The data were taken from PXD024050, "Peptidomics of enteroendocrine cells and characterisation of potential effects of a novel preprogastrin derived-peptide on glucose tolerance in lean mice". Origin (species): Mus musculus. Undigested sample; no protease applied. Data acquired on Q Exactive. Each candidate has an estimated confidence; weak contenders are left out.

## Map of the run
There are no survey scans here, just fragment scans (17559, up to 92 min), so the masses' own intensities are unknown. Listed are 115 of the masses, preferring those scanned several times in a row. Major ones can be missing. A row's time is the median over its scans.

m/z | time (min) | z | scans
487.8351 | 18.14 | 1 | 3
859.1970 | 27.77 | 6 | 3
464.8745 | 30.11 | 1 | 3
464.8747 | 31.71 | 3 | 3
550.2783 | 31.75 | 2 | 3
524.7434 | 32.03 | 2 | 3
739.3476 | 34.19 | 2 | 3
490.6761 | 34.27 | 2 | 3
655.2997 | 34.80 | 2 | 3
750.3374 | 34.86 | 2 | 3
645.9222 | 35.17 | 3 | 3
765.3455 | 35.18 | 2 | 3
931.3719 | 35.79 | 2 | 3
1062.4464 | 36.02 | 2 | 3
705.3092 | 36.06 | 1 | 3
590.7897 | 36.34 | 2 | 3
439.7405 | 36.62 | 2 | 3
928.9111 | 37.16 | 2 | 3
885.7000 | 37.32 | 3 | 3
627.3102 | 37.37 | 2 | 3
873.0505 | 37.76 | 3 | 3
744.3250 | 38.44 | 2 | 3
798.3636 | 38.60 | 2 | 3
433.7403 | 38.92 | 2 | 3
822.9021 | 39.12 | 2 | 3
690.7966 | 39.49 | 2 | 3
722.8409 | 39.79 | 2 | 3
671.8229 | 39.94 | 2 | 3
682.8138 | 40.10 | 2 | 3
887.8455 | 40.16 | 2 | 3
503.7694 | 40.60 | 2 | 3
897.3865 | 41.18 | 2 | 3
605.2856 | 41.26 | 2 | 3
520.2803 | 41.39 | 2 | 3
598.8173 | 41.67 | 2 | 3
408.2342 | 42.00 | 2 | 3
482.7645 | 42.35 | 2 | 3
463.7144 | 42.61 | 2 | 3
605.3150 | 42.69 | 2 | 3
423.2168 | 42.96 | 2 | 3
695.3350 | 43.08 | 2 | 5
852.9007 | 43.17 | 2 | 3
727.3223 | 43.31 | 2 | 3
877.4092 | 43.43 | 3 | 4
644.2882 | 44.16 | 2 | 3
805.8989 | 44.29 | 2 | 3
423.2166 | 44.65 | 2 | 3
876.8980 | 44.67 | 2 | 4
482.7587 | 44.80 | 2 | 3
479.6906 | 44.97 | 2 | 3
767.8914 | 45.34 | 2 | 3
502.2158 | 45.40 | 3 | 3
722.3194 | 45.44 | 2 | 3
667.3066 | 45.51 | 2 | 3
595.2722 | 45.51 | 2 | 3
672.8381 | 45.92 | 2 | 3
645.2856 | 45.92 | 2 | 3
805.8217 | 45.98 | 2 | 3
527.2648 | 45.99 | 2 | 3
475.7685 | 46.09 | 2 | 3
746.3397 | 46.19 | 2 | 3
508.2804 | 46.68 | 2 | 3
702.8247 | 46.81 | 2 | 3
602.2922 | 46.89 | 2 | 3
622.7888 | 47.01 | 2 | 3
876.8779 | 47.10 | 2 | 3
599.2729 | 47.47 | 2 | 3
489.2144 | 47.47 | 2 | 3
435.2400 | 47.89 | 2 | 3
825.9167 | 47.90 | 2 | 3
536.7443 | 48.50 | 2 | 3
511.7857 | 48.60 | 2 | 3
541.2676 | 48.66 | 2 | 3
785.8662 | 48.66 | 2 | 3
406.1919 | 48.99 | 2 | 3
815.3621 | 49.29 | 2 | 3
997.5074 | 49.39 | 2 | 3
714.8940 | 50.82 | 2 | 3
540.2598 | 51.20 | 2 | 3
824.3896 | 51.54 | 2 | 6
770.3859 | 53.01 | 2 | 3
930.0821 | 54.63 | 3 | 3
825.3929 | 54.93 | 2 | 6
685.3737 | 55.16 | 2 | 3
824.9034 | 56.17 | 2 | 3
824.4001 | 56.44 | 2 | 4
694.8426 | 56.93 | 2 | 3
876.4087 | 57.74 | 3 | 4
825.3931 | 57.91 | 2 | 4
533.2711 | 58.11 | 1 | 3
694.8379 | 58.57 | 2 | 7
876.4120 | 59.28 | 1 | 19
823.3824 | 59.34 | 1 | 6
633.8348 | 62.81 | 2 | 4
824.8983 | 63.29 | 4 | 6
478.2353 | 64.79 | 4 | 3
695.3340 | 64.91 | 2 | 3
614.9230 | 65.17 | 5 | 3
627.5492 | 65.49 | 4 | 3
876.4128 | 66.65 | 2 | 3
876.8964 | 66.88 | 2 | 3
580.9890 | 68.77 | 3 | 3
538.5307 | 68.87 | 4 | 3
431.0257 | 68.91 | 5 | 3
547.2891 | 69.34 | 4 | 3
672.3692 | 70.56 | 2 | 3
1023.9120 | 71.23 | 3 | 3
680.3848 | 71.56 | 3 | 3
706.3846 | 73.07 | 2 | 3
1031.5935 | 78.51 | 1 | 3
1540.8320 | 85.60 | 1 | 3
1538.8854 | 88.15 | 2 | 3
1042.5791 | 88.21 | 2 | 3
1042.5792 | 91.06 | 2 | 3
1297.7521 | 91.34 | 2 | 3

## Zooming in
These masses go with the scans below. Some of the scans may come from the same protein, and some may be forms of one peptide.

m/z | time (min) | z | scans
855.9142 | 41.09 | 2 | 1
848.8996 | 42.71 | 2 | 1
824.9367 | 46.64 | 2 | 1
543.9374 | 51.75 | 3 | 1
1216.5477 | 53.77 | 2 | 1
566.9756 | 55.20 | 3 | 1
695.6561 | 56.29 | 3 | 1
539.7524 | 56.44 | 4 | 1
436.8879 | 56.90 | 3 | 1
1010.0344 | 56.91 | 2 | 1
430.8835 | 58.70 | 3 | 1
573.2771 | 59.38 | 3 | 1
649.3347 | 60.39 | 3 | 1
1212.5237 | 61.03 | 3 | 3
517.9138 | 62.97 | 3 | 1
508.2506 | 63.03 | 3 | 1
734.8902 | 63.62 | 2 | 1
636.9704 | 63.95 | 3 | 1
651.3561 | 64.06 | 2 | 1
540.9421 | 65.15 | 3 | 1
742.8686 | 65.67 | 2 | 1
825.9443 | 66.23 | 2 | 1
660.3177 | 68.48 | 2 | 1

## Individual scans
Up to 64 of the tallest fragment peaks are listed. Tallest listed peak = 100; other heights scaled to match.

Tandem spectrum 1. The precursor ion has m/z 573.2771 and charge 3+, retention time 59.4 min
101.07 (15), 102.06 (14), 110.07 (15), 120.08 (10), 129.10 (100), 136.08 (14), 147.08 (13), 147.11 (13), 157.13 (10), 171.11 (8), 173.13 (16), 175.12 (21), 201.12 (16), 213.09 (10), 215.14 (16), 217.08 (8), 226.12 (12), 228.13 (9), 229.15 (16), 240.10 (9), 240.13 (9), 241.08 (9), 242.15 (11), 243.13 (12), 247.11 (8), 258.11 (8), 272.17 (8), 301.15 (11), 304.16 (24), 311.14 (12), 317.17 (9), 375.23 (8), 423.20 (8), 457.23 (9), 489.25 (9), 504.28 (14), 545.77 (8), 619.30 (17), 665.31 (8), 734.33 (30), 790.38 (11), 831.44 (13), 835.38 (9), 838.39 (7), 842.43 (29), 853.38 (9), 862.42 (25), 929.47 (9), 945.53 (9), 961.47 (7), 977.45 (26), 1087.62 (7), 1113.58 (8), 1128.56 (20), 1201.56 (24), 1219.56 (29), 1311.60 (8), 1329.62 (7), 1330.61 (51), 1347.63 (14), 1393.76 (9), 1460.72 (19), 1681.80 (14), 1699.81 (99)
Identified fragments: a1 101.07, immonium E 102.06, y1 175.12, b2-H2O 240.10, b2-NH3 241.08, b2 258.11, y5-H2O^2+ 301.15, y3 375.23, y4 504.28, y9^2+ 545.77, y5 619.30, y11-H2O^2+ 665.31, y6 734.33, b7-H2O 838.39, y7 862.42, y8 977.45, y10-H2O 1201.56, y11-H2O 1329.62, y11-NH3 1330.61, y11 1347.63, y12 1460.72
Best candidate: QEIQELDKDDESLR
Conf.: 99%

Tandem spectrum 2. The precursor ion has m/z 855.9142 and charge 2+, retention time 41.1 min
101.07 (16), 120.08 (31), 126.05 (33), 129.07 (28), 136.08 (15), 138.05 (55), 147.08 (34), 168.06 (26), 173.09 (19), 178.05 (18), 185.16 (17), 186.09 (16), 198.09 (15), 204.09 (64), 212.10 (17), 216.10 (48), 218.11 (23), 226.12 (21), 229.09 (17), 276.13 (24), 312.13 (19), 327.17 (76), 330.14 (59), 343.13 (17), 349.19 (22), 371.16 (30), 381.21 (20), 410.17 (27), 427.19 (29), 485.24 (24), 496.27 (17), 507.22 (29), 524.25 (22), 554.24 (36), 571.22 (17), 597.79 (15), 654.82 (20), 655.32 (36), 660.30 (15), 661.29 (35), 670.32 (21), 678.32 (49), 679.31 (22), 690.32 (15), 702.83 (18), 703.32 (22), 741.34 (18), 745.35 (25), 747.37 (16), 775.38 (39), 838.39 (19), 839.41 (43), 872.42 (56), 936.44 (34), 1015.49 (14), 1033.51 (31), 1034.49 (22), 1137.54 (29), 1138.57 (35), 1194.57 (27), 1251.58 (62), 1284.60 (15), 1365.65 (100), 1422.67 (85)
Identified fragments: y2-H2O 129.07, y2 147.08, AGG internal 186.09, b2-H2O 198.09, GGP internal 212.10, b2 216.10, y3 218.11, PAG internal 226.12, GGGG internal 229.09, b4-H2O 312.13, b4 330.14, GPPP internal 349.19, b5-NH3 410.17, b5 427.19, b6-NH3 507.22, b6 524.25, b8-H2O 660.30, b8-NH3 661.29, b8 678.32, b9 775.38, y12 839.41, b10 872.42, y13 936.44, y14 1033.51, b14 1194.57, b17 1365.65, b18 1422.67
Best candidate: NTGGPPPGPPPPAGGGGGAAGA
Conf.: 99%

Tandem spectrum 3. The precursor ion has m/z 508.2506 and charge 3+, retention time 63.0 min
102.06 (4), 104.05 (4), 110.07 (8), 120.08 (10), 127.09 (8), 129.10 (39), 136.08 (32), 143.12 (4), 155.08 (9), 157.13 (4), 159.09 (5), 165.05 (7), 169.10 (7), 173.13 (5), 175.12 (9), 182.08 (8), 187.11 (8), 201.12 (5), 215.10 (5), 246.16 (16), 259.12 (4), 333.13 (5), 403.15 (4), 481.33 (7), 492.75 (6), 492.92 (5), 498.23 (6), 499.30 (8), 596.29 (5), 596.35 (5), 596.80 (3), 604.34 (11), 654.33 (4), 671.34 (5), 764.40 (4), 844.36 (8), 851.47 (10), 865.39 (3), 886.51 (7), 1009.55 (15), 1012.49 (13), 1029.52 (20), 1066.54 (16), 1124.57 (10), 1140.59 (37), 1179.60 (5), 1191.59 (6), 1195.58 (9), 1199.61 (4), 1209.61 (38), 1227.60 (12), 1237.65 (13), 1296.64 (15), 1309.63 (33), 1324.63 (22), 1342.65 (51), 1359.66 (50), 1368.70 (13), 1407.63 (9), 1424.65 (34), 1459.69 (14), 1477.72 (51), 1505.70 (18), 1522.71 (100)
Identified fragments: immonium E 102.06, immonium Y 136.08, immonium W 159.09, y1 182.08, b4 498.23, b5 654.33, b11^2+ 671.34, b8 1012.49, b9 1140.59, b10-H2O 1209.61, b10 1227.60, b11-NH3 1324.63
Best candidate: PREDRATWKSNY
Conf.: 99%

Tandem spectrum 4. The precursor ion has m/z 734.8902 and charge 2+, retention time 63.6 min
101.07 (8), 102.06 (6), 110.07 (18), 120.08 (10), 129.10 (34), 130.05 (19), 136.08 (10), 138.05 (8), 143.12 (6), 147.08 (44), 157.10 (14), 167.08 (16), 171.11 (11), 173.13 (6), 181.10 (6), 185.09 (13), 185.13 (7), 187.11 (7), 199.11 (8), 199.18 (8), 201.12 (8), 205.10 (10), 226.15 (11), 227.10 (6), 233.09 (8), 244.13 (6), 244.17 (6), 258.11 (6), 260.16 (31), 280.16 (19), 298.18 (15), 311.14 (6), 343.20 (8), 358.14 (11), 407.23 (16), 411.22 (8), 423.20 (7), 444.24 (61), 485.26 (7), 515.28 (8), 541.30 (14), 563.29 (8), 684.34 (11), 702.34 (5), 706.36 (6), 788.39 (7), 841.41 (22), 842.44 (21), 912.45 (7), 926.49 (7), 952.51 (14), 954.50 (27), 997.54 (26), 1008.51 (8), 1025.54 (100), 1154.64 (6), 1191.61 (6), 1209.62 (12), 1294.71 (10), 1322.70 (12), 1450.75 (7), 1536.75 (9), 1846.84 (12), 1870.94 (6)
Identified fragments: immonium Q 101.07, y1-NH3 130.05, y1 147.08, PS-CO internal 157.10, PS-H2O internal 167.08, SL-CO internal 173.13, PS internal 185.09, LA internal 185.13, a2 199.18, SL internal 201.12, y2 260.16, PSL-H2O internal 280.16, PSL internal 298.18, y4 444.24, y5 515.28, b7 841.41, b8 954.50, a9 997.54, b9-NH3 1008.51, b9 1025.54, b11-H2O 1191.61, b11 1209.62, a12 1294.71, b12 1322.70
Best candidate: LLDNRNDLAPSLQ
Conf.: 90%

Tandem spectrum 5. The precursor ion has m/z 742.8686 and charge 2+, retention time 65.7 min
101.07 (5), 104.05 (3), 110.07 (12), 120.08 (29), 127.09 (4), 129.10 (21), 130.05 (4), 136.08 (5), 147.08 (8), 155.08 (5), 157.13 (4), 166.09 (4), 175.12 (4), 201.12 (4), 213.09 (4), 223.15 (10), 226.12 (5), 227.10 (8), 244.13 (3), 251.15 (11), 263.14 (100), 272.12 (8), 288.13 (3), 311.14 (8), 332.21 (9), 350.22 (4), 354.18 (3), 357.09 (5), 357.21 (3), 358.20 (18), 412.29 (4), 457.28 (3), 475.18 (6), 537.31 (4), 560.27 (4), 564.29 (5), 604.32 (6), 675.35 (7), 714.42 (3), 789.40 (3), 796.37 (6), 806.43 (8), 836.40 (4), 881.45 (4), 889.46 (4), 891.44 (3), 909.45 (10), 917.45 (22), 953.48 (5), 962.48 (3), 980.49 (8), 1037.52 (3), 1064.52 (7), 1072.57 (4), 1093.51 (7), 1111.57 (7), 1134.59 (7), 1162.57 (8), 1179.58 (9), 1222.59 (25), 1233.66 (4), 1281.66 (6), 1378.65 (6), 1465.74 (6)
Identified fragments: immonium H 110.07, immonium F 120.08, y1 166.09, HL-CO internal 223.15, PQ internal 226.12, HL internal 251.15, y2 263.14, b3-H2O 288.13, PQQ internal 354.18, PQQHL internal 604.32, PQQHLA internal 675.35, b7 796.37, b8-H2O 891.44, b8 909.45, b9-H2O 962.48, b9 980.49, b10 1037.52, y11-NH3 1162.57, y11 1179.58, b12 1222.59
Best candidate: ASFPQQHLAGGQPF
Conf.: 99%

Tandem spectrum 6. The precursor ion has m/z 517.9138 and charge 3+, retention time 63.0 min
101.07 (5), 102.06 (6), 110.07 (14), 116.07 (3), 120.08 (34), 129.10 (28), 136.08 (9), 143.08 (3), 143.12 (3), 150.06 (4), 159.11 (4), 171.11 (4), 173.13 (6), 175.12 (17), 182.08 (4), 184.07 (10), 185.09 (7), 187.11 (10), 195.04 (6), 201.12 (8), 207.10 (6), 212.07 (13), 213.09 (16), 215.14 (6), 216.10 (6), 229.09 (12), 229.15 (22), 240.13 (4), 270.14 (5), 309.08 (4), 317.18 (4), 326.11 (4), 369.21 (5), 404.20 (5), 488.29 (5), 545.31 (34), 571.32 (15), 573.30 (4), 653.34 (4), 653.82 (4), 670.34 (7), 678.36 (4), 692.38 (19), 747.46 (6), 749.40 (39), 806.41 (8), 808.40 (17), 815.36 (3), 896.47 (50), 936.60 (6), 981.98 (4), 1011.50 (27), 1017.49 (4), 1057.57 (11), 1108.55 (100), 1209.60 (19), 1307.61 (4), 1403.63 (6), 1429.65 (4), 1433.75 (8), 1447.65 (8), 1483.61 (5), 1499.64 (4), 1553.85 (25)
Identified fragments: immonium Q 101.07, immonium F 120.08, y1 175.12, PD-CO internal 185.09, b2-NH3 212.07, PD internal 213.09, NT internal 216.10, b2 229.09, b3-NH3 326.11, y4 488.29, y5 545.31, y6 692.38, y7 749.40, y8 896.47, y9 1011.50, y10 1108.55, y11 1209.60
Best candidate: NNNTPDFGFGGQKR
Conf.: 99%

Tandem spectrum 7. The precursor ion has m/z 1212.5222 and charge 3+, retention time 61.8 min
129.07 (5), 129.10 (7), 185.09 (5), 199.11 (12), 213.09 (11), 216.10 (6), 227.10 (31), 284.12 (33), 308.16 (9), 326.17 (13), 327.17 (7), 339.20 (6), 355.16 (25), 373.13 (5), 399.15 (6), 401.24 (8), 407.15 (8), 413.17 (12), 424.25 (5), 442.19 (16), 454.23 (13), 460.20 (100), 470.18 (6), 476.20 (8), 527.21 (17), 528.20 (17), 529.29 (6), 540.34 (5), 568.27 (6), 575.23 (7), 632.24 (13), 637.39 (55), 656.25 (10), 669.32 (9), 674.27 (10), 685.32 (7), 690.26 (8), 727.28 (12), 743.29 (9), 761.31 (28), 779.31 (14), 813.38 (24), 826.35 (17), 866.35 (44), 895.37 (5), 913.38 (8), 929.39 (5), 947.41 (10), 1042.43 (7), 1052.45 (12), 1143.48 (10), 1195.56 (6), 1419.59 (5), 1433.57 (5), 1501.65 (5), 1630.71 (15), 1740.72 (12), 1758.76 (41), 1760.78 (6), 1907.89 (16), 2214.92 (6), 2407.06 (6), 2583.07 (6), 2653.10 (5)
Identified fragments: none made
Best candidate: unknown

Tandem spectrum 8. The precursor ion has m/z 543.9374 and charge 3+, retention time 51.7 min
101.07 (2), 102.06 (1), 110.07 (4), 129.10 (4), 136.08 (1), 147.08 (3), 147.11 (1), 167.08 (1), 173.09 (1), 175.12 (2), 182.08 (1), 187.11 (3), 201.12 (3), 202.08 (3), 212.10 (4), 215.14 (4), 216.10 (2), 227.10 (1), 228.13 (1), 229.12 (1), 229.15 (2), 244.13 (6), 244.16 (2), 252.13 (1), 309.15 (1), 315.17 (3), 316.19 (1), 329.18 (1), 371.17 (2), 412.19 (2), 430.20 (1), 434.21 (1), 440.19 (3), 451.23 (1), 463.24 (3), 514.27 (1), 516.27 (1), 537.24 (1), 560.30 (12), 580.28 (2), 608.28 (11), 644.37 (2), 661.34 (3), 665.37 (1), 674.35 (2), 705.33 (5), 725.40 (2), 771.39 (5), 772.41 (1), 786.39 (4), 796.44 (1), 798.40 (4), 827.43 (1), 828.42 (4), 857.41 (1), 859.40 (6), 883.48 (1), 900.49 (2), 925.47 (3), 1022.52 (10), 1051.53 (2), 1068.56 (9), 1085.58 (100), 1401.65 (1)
Identified fragments: immonium Q 101.07, immonium H 110.07, y1-H2O 129.10, a2 147.08, y1 147.11, SAG internal 216.10, PPG internal 252.13, PNP internal 309.15, a5 412.19, b5 440.19, y9^2+ 463.24, b6 537.24, y5 560.30, a7 580.28, b7 608.28, y6 674.35, b8 705.33, y7 771.39, y8 828.42, b10 859.40, y9 925.47, y10 1022.52
Best candidate: SSAGHPAPPGPNPSQTK
Conf.: 99%

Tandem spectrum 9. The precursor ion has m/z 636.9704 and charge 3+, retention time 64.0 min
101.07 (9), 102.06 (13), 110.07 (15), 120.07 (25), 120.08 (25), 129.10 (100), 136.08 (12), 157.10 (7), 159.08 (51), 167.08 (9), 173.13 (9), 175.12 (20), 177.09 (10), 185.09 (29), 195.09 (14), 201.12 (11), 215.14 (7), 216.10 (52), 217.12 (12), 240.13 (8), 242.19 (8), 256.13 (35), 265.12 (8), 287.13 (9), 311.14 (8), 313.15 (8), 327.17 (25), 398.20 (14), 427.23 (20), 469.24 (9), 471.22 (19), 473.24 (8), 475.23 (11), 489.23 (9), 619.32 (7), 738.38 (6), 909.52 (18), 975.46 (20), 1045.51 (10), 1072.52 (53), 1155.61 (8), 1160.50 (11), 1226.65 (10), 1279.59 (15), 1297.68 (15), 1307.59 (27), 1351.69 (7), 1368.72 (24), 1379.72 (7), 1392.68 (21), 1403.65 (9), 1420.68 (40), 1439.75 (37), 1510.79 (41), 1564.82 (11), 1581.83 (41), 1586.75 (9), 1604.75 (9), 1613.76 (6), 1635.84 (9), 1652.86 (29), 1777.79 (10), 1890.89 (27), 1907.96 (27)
Identified fragments: immonium Q 101.07, y1-H2O 102.06, y1 120.07, immonium F 120.08, y2-H2O 159.08, y2 177.09, y3-H2O 216.10, b2 242.19, PSA internal 256.13, y4-H2O 287.13, PSAG internal 313.15, y6-H2O 471.22, DFLP internal 473.24, y6 489.23, a10 1279.59, b10 1307.59, a11 1392.68, b11-NH3 1403.65, b11 1420.68, b13-H2O 1586.75, b13 1604.75, y16-H2O 1777.79
Best candidate: IKEEKQEC(+57.02)DFLPSAGGT
Conf.: 99%

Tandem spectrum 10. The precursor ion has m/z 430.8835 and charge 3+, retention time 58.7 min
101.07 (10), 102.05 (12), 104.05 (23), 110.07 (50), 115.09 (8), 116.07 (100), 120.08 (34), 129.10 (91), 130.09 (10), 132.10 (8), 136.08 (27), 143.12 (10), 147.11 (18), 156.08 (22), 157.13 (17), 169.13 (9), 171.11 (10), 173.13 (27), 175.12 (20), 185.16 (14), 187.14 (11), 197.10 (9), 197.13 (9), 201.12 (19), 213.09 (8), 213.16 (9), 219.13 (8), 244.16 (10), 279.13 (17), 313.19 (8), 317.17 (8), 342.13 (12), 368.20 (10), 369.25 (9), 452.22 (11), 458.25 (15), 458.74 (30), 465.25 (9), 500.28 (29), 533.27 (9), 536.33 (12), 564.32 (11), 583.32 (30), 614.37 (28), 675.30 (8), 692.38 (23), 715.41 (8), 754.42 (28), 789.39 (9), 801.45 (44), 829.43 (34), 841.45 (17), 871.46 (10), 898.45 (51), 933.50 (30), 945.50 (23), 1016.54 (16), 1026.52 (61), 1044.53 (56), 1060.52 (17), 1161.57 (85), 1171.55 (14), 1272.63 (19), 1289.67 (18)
Identified fragments: immonium Q 101.07, immonium M 104.05, immonium H 110.07, y1 116.07, b2-NH3 197.10, b4 368.20, b10^2+ 458.74, b5 465.25, a6 536.33, b6 564.32, b8 692.38, a9 801.45, b9 829.43, b10-H2O 898.45, a11 1016.54, b11-H2O 1026.52, b11 1044.53
Best candidate: GRPGPVAGHSQMP
Conf.: 99%

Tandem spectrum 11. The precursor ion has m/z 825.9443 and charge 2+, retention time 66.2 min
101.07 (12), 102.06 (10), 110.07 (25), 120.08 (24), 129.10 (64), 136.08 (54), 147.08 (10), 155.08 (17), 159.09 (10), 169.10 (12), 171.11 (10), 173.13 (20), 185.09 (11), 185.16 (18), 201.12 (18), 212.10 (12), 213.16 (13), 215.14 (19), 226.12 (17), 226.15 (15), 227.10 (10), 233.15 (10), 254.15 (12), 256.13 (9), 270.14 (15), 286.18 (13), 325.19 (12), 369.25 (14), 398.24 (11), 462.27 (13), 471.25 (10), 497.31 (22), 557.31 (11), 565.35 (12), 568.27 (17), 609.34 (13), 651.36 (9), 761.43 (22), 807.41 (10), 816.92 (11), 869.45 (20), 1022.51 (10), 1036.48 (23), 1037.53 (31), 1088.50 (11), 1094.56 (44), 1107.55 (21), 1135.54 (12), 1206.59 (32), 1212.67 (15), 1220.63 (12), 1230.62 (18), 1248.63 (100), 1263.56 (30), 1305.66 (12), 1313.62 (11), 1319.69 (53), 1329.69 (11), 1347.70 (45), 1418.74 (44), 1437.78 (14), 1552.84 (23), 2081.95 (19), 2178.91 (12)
Identified fragments: y1-H2O 102.06, immonium H 110.07, immonium Y 136.08, GP internal 155.08, PA internal 169.10, VA internal 171.11, VT-CO internal 173.13, a2 185.16, VT internal 201.12, GPG internal 212.10, b2 213.16, y2-H2O 215.14, PAG internal 226.12, y2 233.15, PGV internal 254.15, y3-H2O 286.18, PGVA internal 325.19, b6 609.34, b8 869.45, b10 1037.53, b11 1094.56, a13 1220.63, b13-H2O 1230.62, b13 1248.63, b14-H2O 1329.69, b14 1347.70, b15 1418.74
Best candidate: LVTGTHPYPAGPGVALT
Conf.: 99%

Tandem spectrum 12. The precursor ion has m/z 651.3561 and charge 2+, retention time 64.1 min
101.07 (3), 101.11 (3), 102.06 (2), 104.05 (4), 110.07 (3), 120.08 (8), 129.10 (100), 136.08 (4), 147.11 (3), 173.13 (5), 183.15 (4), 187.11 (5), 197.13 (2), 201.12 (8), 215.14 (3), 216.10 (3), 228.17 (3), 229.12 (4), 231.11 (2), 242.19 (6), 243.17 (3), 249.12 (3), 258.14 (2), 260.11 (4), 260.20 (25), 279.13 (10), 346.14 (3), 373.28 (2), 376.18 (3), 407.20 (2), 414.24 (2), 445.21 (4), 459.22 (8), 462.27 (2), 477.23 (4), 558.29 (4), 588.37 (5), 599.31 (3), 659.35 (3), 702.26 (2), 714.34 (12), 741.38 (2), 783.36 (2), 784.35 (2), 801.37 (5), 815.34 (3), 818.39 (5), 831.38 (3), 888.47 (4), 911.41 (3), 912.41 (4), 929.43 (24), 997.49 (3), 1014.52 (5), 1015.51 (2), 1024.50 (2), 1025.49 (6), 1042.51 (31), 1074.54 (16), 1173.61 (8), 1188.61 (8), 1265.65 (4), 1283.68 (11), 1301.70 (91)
Identified fragments: immonium Q 101.07, a1 101.11, immonium E 102.06, b2 228.17, y2-H2O 242.19, y2-NH3 243.17, y2 260.20, y3 373.28, y5 588.37, b6 599.31, b7 714.34, b8-H2O 783.36, b8-NH3 784.35, b8 801.37, y8 888.47, b9-H2O 911.41, b9-NH3 912.41, b9 929.43, a10 1014.52, b10-H2O 1024.50, b10-NH3 1025.49, b10 1042.51, y10 1074.54, y11 1173.61, parent 1301.70
Best candidate: KVGENADSQIKL
Conf.: 99%

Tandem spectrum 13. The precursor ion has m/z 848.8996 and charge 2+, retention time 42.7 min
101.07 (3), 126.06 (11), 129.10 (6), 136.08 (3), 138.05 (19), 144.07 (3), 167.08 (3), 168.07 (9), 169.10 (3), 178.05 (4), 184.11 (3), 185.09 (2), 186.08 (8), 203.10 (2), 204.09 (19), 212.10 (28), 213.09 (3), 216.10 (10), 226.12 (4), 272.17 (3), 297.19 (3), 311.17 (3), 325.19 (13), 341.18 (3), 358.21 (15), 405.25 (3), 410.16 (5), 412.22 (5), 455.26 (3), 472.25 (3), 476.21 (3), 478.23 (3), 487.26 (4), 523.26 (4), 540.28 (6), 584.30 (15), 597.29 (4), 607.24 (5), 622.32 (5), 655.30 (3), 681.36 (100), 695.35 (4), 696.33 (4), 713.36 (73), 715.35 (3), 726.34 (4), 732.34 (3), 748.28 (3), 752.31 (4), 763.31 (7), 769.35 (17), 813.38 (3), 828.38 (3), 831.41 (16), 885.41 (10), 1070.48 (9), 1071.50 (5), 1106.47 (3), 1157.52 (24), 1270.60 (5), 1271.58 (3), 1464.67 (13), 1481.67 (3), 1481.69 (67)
Identified fragments: immonium Q 101.07, y1-H2O 129.10, NP-CO internal 184.11, DP-CO internal 185.09, NP internal 212.10, DP internal 213.09, b2 216.10, PNL internal 325.19, y3-NH3 341.18, y3 358.21, b4-NH3 410.16, PNLS internal 412.22, y4 472.25, b5 540.28, y7-H2O 695.35, y7-NH3 696.33, y7 713.36, y15-H2O^2+ 732.34, y8 828.38, y9 885.41, y11 1070.48, y12 1157.52, y13 1270.60, y15-NH3 1464.67, y15 1481.69
Best candidate: TNPNLSGQGDPGSNPNK
Conf.: 99%

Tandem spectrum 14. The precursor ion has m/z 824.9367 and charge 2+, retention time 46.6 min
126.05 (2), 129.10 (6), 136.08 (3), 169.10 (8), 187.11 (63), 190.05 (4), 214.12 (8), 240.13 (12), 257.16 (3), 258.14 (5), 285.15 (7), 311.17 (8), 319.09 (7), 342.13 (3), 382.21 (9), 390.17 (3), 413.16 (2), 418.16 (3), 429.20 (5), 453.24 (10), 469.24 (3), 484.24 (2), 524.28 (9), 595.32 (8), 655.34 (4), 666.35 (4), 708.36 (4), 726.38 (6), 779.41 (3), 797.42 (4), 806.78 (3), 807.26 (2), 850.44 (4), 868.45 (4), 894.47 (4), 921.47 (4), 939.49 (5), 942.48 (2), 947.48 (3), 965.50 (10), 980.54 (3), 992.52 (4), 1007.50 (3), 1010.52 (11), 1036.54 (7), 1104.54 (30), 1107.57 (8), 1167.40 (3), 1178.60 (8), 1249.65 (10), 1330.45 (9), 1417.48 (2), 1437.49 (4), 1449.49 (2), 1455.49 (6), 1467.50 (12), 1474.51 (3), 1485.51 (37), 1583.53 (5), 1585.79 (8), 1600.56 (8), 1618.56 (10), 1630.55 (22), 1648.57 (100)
Identified fragments: y2-H2O 169.10, y2 187.11, b3 214.12, y3-H2O 240.13, a4 257.16, y3 258.14, b4 285.15, y4-H2O 311.17, b5 382.21, b6 453.24, b7 524.28, b8 595.32, b9 666.35, b11-H2O 850.44, b11 868.45, b12-H2O 921.47, b12 939.49, y12-H2O 965.50, b13-H2O 992.52, b13 1010.52, y13-H2O 1036.54, b14 1107.57, b15 1178.60, b16 1249.65
Best candidate: AAAAPAAAATTAAPAAAAAPA
Conf.: 99%

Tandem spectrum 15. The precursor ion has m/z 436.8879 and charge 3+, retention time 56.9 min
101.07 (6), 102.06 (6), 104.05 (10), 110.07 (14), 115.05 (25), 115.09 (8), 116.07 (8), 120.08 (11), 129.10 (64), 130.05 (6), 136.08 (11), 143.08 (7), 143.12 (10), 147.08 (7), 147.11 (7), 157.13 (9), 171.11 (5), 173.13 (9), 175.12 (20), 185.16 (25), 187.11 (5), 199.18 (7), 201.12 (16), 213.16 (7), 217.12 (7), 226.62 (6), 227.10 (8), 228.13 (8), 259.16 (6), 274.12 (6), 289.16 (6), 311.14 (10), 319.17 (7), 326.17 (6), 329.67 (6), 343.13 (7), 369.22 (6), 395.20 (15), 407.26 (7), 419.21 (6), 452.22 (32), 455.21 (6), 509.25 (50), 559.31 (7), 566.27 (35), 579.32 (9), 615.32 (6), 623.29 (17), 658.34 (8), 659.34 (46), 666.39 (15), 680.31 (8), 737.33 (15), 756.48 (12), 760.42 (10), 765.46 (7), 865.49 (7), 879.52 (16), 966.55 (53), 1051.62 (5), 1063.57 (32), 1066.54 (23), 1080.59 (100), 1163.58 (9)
Identified fragments: immonium M 104.05, immonium Y 136.08, y4^2+ 226.62, MAA internal 274.12, y3 395.20, y4 452.22, y5 509.25, y6 566.27, y7 623.29, y8 680.31, y9 737.33
Best candidate: VKMAAAGGGGGGGRY
Conf.: 99%

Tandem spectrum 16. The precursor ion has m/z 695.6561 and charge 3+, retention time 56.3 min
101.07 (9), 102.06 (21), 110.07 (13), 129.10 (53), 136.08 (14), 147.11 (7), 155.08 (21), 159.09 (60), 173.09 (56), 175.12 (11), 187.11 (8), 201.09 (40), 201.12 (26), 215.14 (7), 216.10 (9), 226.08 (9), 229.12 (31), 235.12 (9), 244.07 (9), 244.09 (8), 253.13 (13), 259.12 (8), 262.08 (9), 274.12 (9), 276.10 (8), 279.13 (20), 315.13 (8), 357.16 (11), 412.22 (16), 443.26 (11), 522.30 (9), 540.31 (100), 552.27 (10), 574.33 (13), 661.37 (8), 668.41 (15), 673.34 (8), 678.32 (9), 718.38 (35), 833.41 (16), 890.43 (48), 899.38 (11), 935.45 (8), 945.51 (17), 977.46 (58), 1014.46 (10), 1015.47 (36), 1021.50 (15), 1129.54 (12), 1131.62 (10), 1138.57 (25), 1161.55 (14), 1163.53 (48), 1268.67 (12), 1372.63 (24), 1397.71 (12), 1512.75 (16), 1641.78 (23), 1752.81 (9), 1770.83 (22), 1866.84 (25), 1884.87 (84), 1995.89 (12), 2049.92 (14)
Identified fragments: immonium E 102.06, immonium H 110.07, y1-H2O 129.10, immonium Y 136.08, y1 147.11, a2 173.09, b2 201.09, b3 315.13, y4 443.26, y5 540.31, y6 668.41, y8 945.51, y10 1131.62, y11 1268.67, y12 1397.71, y13 1512.75, y14 1641.78, y15-H2O 1752.81, y15 1770.83, y16 1884.87, y17-H2O 1995.89
Best candidate: AENEEDEHSVNYKPPAQK
Conf.: 99%

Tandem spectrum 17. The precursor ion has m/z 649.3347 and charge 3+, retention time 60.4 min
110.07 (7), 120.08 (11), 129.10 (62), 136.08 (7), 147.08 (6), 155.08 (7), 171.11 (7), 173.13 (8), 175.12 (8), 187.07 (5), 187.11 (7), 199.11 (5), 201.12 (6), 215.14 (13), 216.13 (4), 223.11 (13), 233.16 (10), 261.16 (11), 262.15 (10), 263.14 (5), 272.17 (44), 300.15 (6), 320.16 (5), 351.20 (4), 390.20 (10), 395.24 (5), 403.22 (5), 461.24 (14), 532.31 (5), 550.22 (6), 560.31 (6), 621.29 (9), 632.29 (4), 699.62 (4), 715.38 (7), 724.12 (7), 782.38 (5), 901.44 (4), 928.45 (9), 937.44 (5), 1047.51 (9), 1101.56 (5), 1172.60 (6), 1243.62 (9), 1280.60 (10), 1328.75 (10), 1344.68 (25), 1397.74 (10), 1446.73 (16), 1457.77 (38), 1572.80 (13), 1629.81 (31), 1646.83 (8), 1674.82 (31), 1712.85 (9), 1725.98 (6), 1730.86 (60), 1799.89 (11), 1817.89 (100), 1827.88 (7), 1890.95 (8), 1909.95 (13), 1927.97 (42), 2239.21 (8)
Identified fragments: VT-CO internal 173.13, y1 175.12, b2-NH3 199.11, VT internal 201.12, IT internal 215.14, b2 216.13, y2 272.17, b3-NH3 300.15, y6 715.38, y10 1101.56, y11 1172.60, y12 1243.62, y13 1344.68, y14 1457.77, y15 1572.80, y16 1629.81, a17 1646.83, b17 1674.82, y17-H2O 1712.85, y17 1730.86, y18-H2O 1799.89, y18 1817.89
Best candidate: KSTGDITAAGVTEASREPR
Conf.: 99%

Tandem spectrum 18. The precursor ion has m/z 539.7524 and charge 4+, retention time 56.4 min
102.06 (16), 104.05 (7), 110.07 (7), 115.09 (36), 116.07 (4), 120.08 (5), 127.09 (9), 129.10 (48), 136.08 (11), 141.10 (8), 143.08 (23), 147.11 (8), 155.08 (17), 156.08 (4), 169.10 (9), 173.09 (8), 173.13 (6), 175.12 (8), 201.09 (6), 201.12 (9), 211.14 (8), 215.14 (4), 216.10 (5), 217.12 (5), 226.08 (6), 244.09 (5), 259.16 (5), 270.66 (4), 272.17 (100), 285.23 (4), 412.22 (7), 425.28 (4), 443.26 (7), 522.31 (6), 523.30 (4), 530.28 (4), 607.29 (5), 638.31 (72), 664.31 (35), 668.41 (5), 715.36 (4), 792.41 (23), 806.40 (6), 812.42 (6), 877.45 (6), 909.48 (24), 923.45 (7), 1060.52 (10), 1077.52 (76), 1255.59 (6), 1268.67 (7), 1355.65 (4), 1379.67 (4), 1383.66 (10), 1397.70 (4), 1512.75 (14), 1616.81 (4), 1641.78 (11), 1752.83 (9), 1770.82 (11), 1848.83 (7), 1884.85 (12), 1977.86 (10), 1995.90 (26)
Relative to scan 16, the neutral mass is about 71.03 Da heavier. Shared peaks include scan 16's y4, y6, y11, y12, y13, y14, y15 and y16.
Identified fragments: immonium E 102.06, immonium H 110.07, a2 115.09, y1-H2O 129.10, immonium Y 136.08, b2 143.08, y1 147.11, y5^2+ 270.66, y4 443.26, y5-NH3 523.30, y6 668.41, y11 1268.67, y12 1397.70, y13 1512.75, y14 1641.78, y15-H2O 1752.83, y15 1770.82, y16 1884.85, y17-H2O 1995.90
Best candidate: AAENEEDEHSVNYKPPAQK
Conf.: 99%

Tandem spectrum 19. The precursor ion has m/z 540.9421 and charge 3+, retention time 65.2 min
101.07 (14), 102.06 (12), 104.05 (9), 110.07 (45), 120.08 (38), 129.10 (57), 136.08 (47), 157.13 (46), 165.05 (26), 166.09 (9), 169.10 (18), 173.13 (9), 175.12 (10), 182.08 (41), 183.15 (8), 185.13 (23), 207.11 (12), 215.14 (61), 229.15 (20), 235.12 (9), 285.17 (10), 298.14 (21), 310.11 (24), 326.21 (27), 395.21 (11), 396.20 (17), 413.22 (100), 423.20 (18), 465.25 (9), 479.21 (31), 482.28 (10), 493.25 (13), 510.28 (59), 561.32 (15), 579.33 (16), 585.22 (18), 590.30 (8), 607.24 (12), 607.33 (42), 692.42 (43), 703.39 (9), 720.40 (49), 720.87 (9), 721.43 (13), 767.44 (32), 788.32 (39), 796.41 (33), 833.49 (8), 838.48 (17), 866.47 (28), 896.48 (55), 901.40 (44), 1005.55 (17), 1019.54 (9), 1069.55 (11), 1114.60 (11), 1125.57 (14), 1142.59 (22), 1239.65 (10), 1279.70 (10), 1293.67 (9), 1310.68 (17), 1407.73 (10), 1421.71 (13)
Identified fragments: a1 101.07, immonium E 102.06, immonium H 110.07, immonium Y 136.08, PA internal 169.10, y1 182.08, b3^2+ 207.11, HP internal 235.12, b2 285.17, PAE internal 298.14, GDH internal 310.11, b3-NH3 396.20, b3 413.22, LGDH internal 423.20, y4 479.21, a4 482.28, b4-NH3 493.25, b4 510.28, a5 579.33, b5-NH3 590.30, b5 607.33, b6-NH3 703.39, y7 788.32, b7 833.49, y8 901.40, b9 1005.55, a10 1114.60, b10-NH3 1125.57, b10 1142.59, b11 1239.65, b12-NH3 1293.67, b12 1310.68, b13-H2O 1421.71
Best candidate: QRQPPLLGDHPAEY
Conf.: 98%

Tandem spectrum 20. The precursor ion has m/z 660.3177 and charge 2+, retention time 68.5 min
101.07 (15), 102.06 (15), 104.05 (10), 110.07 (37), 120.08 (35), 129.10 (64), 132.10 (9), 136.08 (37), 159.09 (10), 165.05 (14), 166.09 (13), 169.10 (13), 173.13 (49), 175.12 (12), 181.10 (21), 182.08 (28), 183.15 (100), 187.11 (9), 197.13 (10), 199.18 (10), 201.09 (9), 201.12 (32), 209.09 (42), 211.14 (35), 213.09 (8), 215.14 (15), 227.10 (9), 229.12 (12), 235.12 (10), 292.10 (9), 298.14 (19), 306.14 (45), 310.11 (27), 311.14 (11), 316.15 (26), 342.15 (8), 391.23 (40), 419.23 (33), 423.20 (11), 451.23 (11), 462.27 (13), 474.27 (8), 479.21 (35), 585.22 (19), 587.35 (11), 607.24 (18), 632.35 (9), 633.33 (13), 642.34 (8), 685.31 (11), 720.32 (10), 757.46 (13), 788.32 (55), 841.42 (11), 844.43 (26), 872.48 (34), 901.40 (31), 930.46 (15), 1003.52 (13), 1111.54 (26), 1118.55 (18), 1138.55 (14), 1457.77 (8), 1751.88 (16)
Compared with scan 19, this peptide measures about 301.18 Da lighter. Recurring here: scan 19's y1, y4, y7 and y8. Moved by the same mass: that scan's b4 to 209.09 (b2 here), b5 to 306.14 (b3 here), b10 to 841.42 (b8 here).
Identified fragments: immonium Q 101.07, immonium E 102.06, immonium H 110.07, immonium Y 136.08, a2 181.10, y1 182.08, b2 209.09, PAE internal 298.14, b3 306.14, GDH internal 310.11, a4 391.23, b4 419.23, LGDH internal 423.20, y4 479.21, PLLGDH internal 633.33, y7 788.32, b8 841.42, y8 901.40, y10 1111.54, b11 1138.55
Best candidate: (-17.03)-QPPLLGDHPAEY
Conf.: 99%

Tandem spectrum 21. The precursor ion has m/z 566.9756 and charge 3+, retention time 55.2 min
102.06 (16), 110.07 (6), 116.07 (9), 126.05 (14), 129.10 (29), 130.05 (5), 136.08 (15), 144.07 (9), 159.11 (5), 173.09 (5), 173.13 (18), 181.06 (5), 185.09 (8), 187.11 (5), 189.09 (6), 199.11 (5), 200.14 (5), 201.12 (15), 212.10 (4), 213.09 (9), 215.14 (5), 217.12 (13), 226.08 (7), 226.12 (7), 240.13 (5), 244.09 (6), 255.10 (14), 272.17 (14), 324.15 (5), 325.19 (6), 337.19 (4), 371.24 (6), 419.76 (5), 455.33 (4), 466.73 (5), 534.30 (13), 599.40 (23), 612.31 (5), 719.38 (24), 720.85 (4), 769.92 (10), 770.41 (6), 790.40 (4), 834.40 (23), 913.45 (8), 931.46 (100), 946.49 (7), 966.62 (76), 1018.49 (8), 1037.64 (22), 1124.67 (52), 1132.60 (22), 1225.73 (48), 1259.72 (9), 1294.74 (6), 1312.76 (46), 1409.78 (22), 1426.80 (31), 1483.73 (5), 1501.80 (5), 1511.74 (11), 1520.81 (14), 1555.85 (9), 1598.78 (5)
Identified fragments: immonium E 102.06, a1 116.07, y1-H2O 129.10, b1 144.07, ST internal 189.09, y2-H2O 200.14, y2-NH3 201.12, EN-H2O internal 226.08, APA internal 240.13, EN internal 244.09, b2-H2O 255.10, y5 599.40, y15-NH3^2+ 769.92, y9 966.62, y11 1124.67, y12 1225.73, y13-H2O 1294.74, y13 1312.76, y14-NH3 1409.78, y14 1426.80, y15 1555.85
Best candidate: (+42.01)-TENSTSAPAAKPKRAK
Conf.: 99%

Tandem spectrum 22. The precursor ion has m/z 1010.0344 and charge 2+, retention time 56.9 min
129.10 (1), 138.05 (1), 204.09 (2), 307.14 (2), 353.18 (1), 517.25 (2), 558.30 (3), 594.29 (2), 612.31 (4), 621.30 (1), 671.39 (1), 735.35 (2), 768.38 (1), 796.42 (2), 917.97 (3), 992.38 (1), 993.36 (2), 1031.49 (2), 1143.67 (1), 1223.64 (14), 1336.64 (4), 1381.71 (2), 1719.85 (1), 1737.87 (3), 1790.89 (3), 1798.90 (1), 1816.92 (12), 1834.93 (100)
Identified fragments: PPGT internal 353.18, y5 558.30, b9 796.42, y19^2+ 917.97, y12 1223.64, y14 1381.71, y18-H2O 1719.85, y18 1737.87, y19-H2O 1816.92, y19 1834.93
Best candidate: ALPPGTTGTPPAASELPASQR
Conf.: 90%

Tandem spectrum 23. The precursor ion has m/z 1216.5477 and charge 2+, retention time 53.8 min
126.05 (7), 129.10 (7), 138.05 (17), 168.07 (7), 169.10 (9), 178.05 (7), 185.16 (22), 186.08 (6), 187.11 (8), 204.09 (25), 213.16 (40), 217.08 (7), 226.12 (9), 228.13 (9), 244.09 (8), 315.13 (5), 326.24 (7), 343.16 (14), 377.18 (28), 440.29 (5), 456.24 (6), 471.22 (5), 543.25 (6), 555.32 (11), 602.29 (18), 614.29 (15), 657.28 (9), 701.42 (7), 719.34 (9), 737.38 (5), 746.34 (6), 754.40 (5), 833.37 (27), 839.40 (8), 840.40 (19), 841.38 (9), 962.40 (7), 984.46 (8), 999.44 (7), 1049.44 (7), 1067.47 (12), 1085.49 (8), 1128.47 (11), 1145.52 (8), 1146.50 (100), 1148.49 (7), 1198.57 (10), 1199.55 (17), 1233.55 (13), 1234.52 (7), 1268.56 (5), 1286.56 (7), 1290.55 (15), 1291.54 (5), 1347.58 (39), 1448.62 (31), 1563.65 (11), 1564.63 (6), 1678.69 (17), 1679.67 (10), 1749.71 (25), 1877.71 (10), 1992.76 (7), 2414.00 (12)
Identified fragments: a2 185.16, b2 213.16, DT internal 217.08, LN internal 228.13, DQ internal 244.09, DQA internal 315.13, b3 326.24, LND internal 343.16, b4 440.29, LLND internal 456.24, LNDQ internal 471.22, b5 555.32, y7 719.34, b7-NH3 737.38, b7 754.40, y8 833.37, y9 962.40, b9 984.46, b20^2+ 999.44, y10 1049.44, y11 1146.50, b12 1199.55, y12 1233.55, b13-H2O 1268.56, y13 1290.55, y14 1347.58, y15 1448.62, y16 1563.65, y17 1678.69, y18 1749.71, y20 1992.76
Best candidate: VLLNDQADDTGGSPSENRGAESEA
Conf.: 99%

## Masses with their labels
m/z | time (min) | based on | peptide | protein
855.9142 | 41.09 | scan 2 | NTGGPPPGPPPPAGGGGGAAGA | Khsrp
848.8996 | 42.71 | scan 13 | TNPNLSGQGDPGSNPNK | Hnrnpl
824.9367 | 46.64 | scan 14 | AAAAPAAAATTAAPAAAAAPA | Rplp0
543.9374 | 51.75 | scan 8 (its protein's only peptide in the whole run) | SSAGHPAPPGPNPSQTK | Gak (rests on one peptide)
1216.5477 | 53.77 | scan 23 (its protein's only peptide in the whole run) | VLLNDQADDTGGSPSENRGAESEA | Appl2 (rests on one peptide)
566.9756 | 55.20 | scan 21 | (+42.01)-TENSTSAPAAKPKRAK | H1-0
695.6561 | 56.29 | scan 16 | AENEEDEHSVNYKPPAQK | Arhgdia
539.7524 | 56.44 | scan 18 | AAENEEDEHSVNYKPPAQK | Arhgdia
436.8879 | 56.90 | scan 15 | VKMAAAGGGGGGGRY | Hnrnpl
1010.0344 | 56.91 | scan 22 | ALPPGTTGTPPAASELPASQR | Sec31a
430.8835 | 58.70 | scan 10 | GRPGPVAGHSQMP | Sec31a
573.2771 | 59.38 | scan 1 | QEIQELDKDDESLR | Arhgdia
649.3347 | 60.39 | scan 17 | KSTGDITAAGVTEASREPR | Tjp2
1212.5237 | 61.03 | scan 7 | not assigned | -
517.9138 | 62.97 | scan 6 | NNNTPDFGFGGQKR | Khsrp
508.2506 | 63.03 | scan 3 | PREDRATWKSNY | Rplp0
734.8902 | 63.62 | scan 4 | LLDNRNDLAPSLQ | Acot11
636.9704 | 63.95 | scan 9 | IKEEKQEC(+57.02)DFLPSAGGT | Sec31a
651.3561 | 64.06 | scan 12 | KVGENADSQIKL | H1-0
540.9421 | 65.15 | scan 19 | QRQPPLLGDHPAEY | Hnrnpl
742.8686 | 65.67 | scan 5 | ASFPQQHLAGGQPF | Sec31a
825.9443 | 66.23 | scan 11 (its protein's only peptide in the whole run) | LVTGTHPYPAGPGVALT | Plrg1 (rests on one peptide)
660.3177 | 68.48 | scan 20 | (-17.03)-QPPLLGDHPAEY | Hnrnpl

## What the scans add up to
- Scans 1, 16 and 18: 3 peptides of Rho GDP-dissociation inhibitor 1 (Arhgdia, Q99PT1). These scans cover residues 15-33 and 36-49 of its 204 residues.
- Scans 2 and 6: 2 peptides of Far upstream element-binding protein 2 (Khsrp, Q3U0V1). These scans cover residues 5-26 and 98-111 of its 748 residues.
- Scans 3 and 14: 2 peptides of Large ribosomal subunit protein uL10 (Rplp0, P14869). These scans cover residues 2-13 and 276-296 of its 317 residues.
- Scans 5, 9, 10 and 22: 4 peptides of Protein transport protein Sec31A (Sec31a, Q3UPL0). These scans cover residues 543-559, 811-823, 965-985 and 1060-1073 of its 1230 residues.
- Scans 12 and 21: 2 peptides of Histone H1.0 (H1-0, P10922). These scans cover residues 2-17 and 59-70 of its 194 residues.
- Scans 13, 15, 19 and 20: 4 peptides of Heterogeneous nuclear ribonucleoprotein L (Hnrnpl, Q8R081). These scans cover residues 33-47, 283-299 and 301-314 of its 586 residues.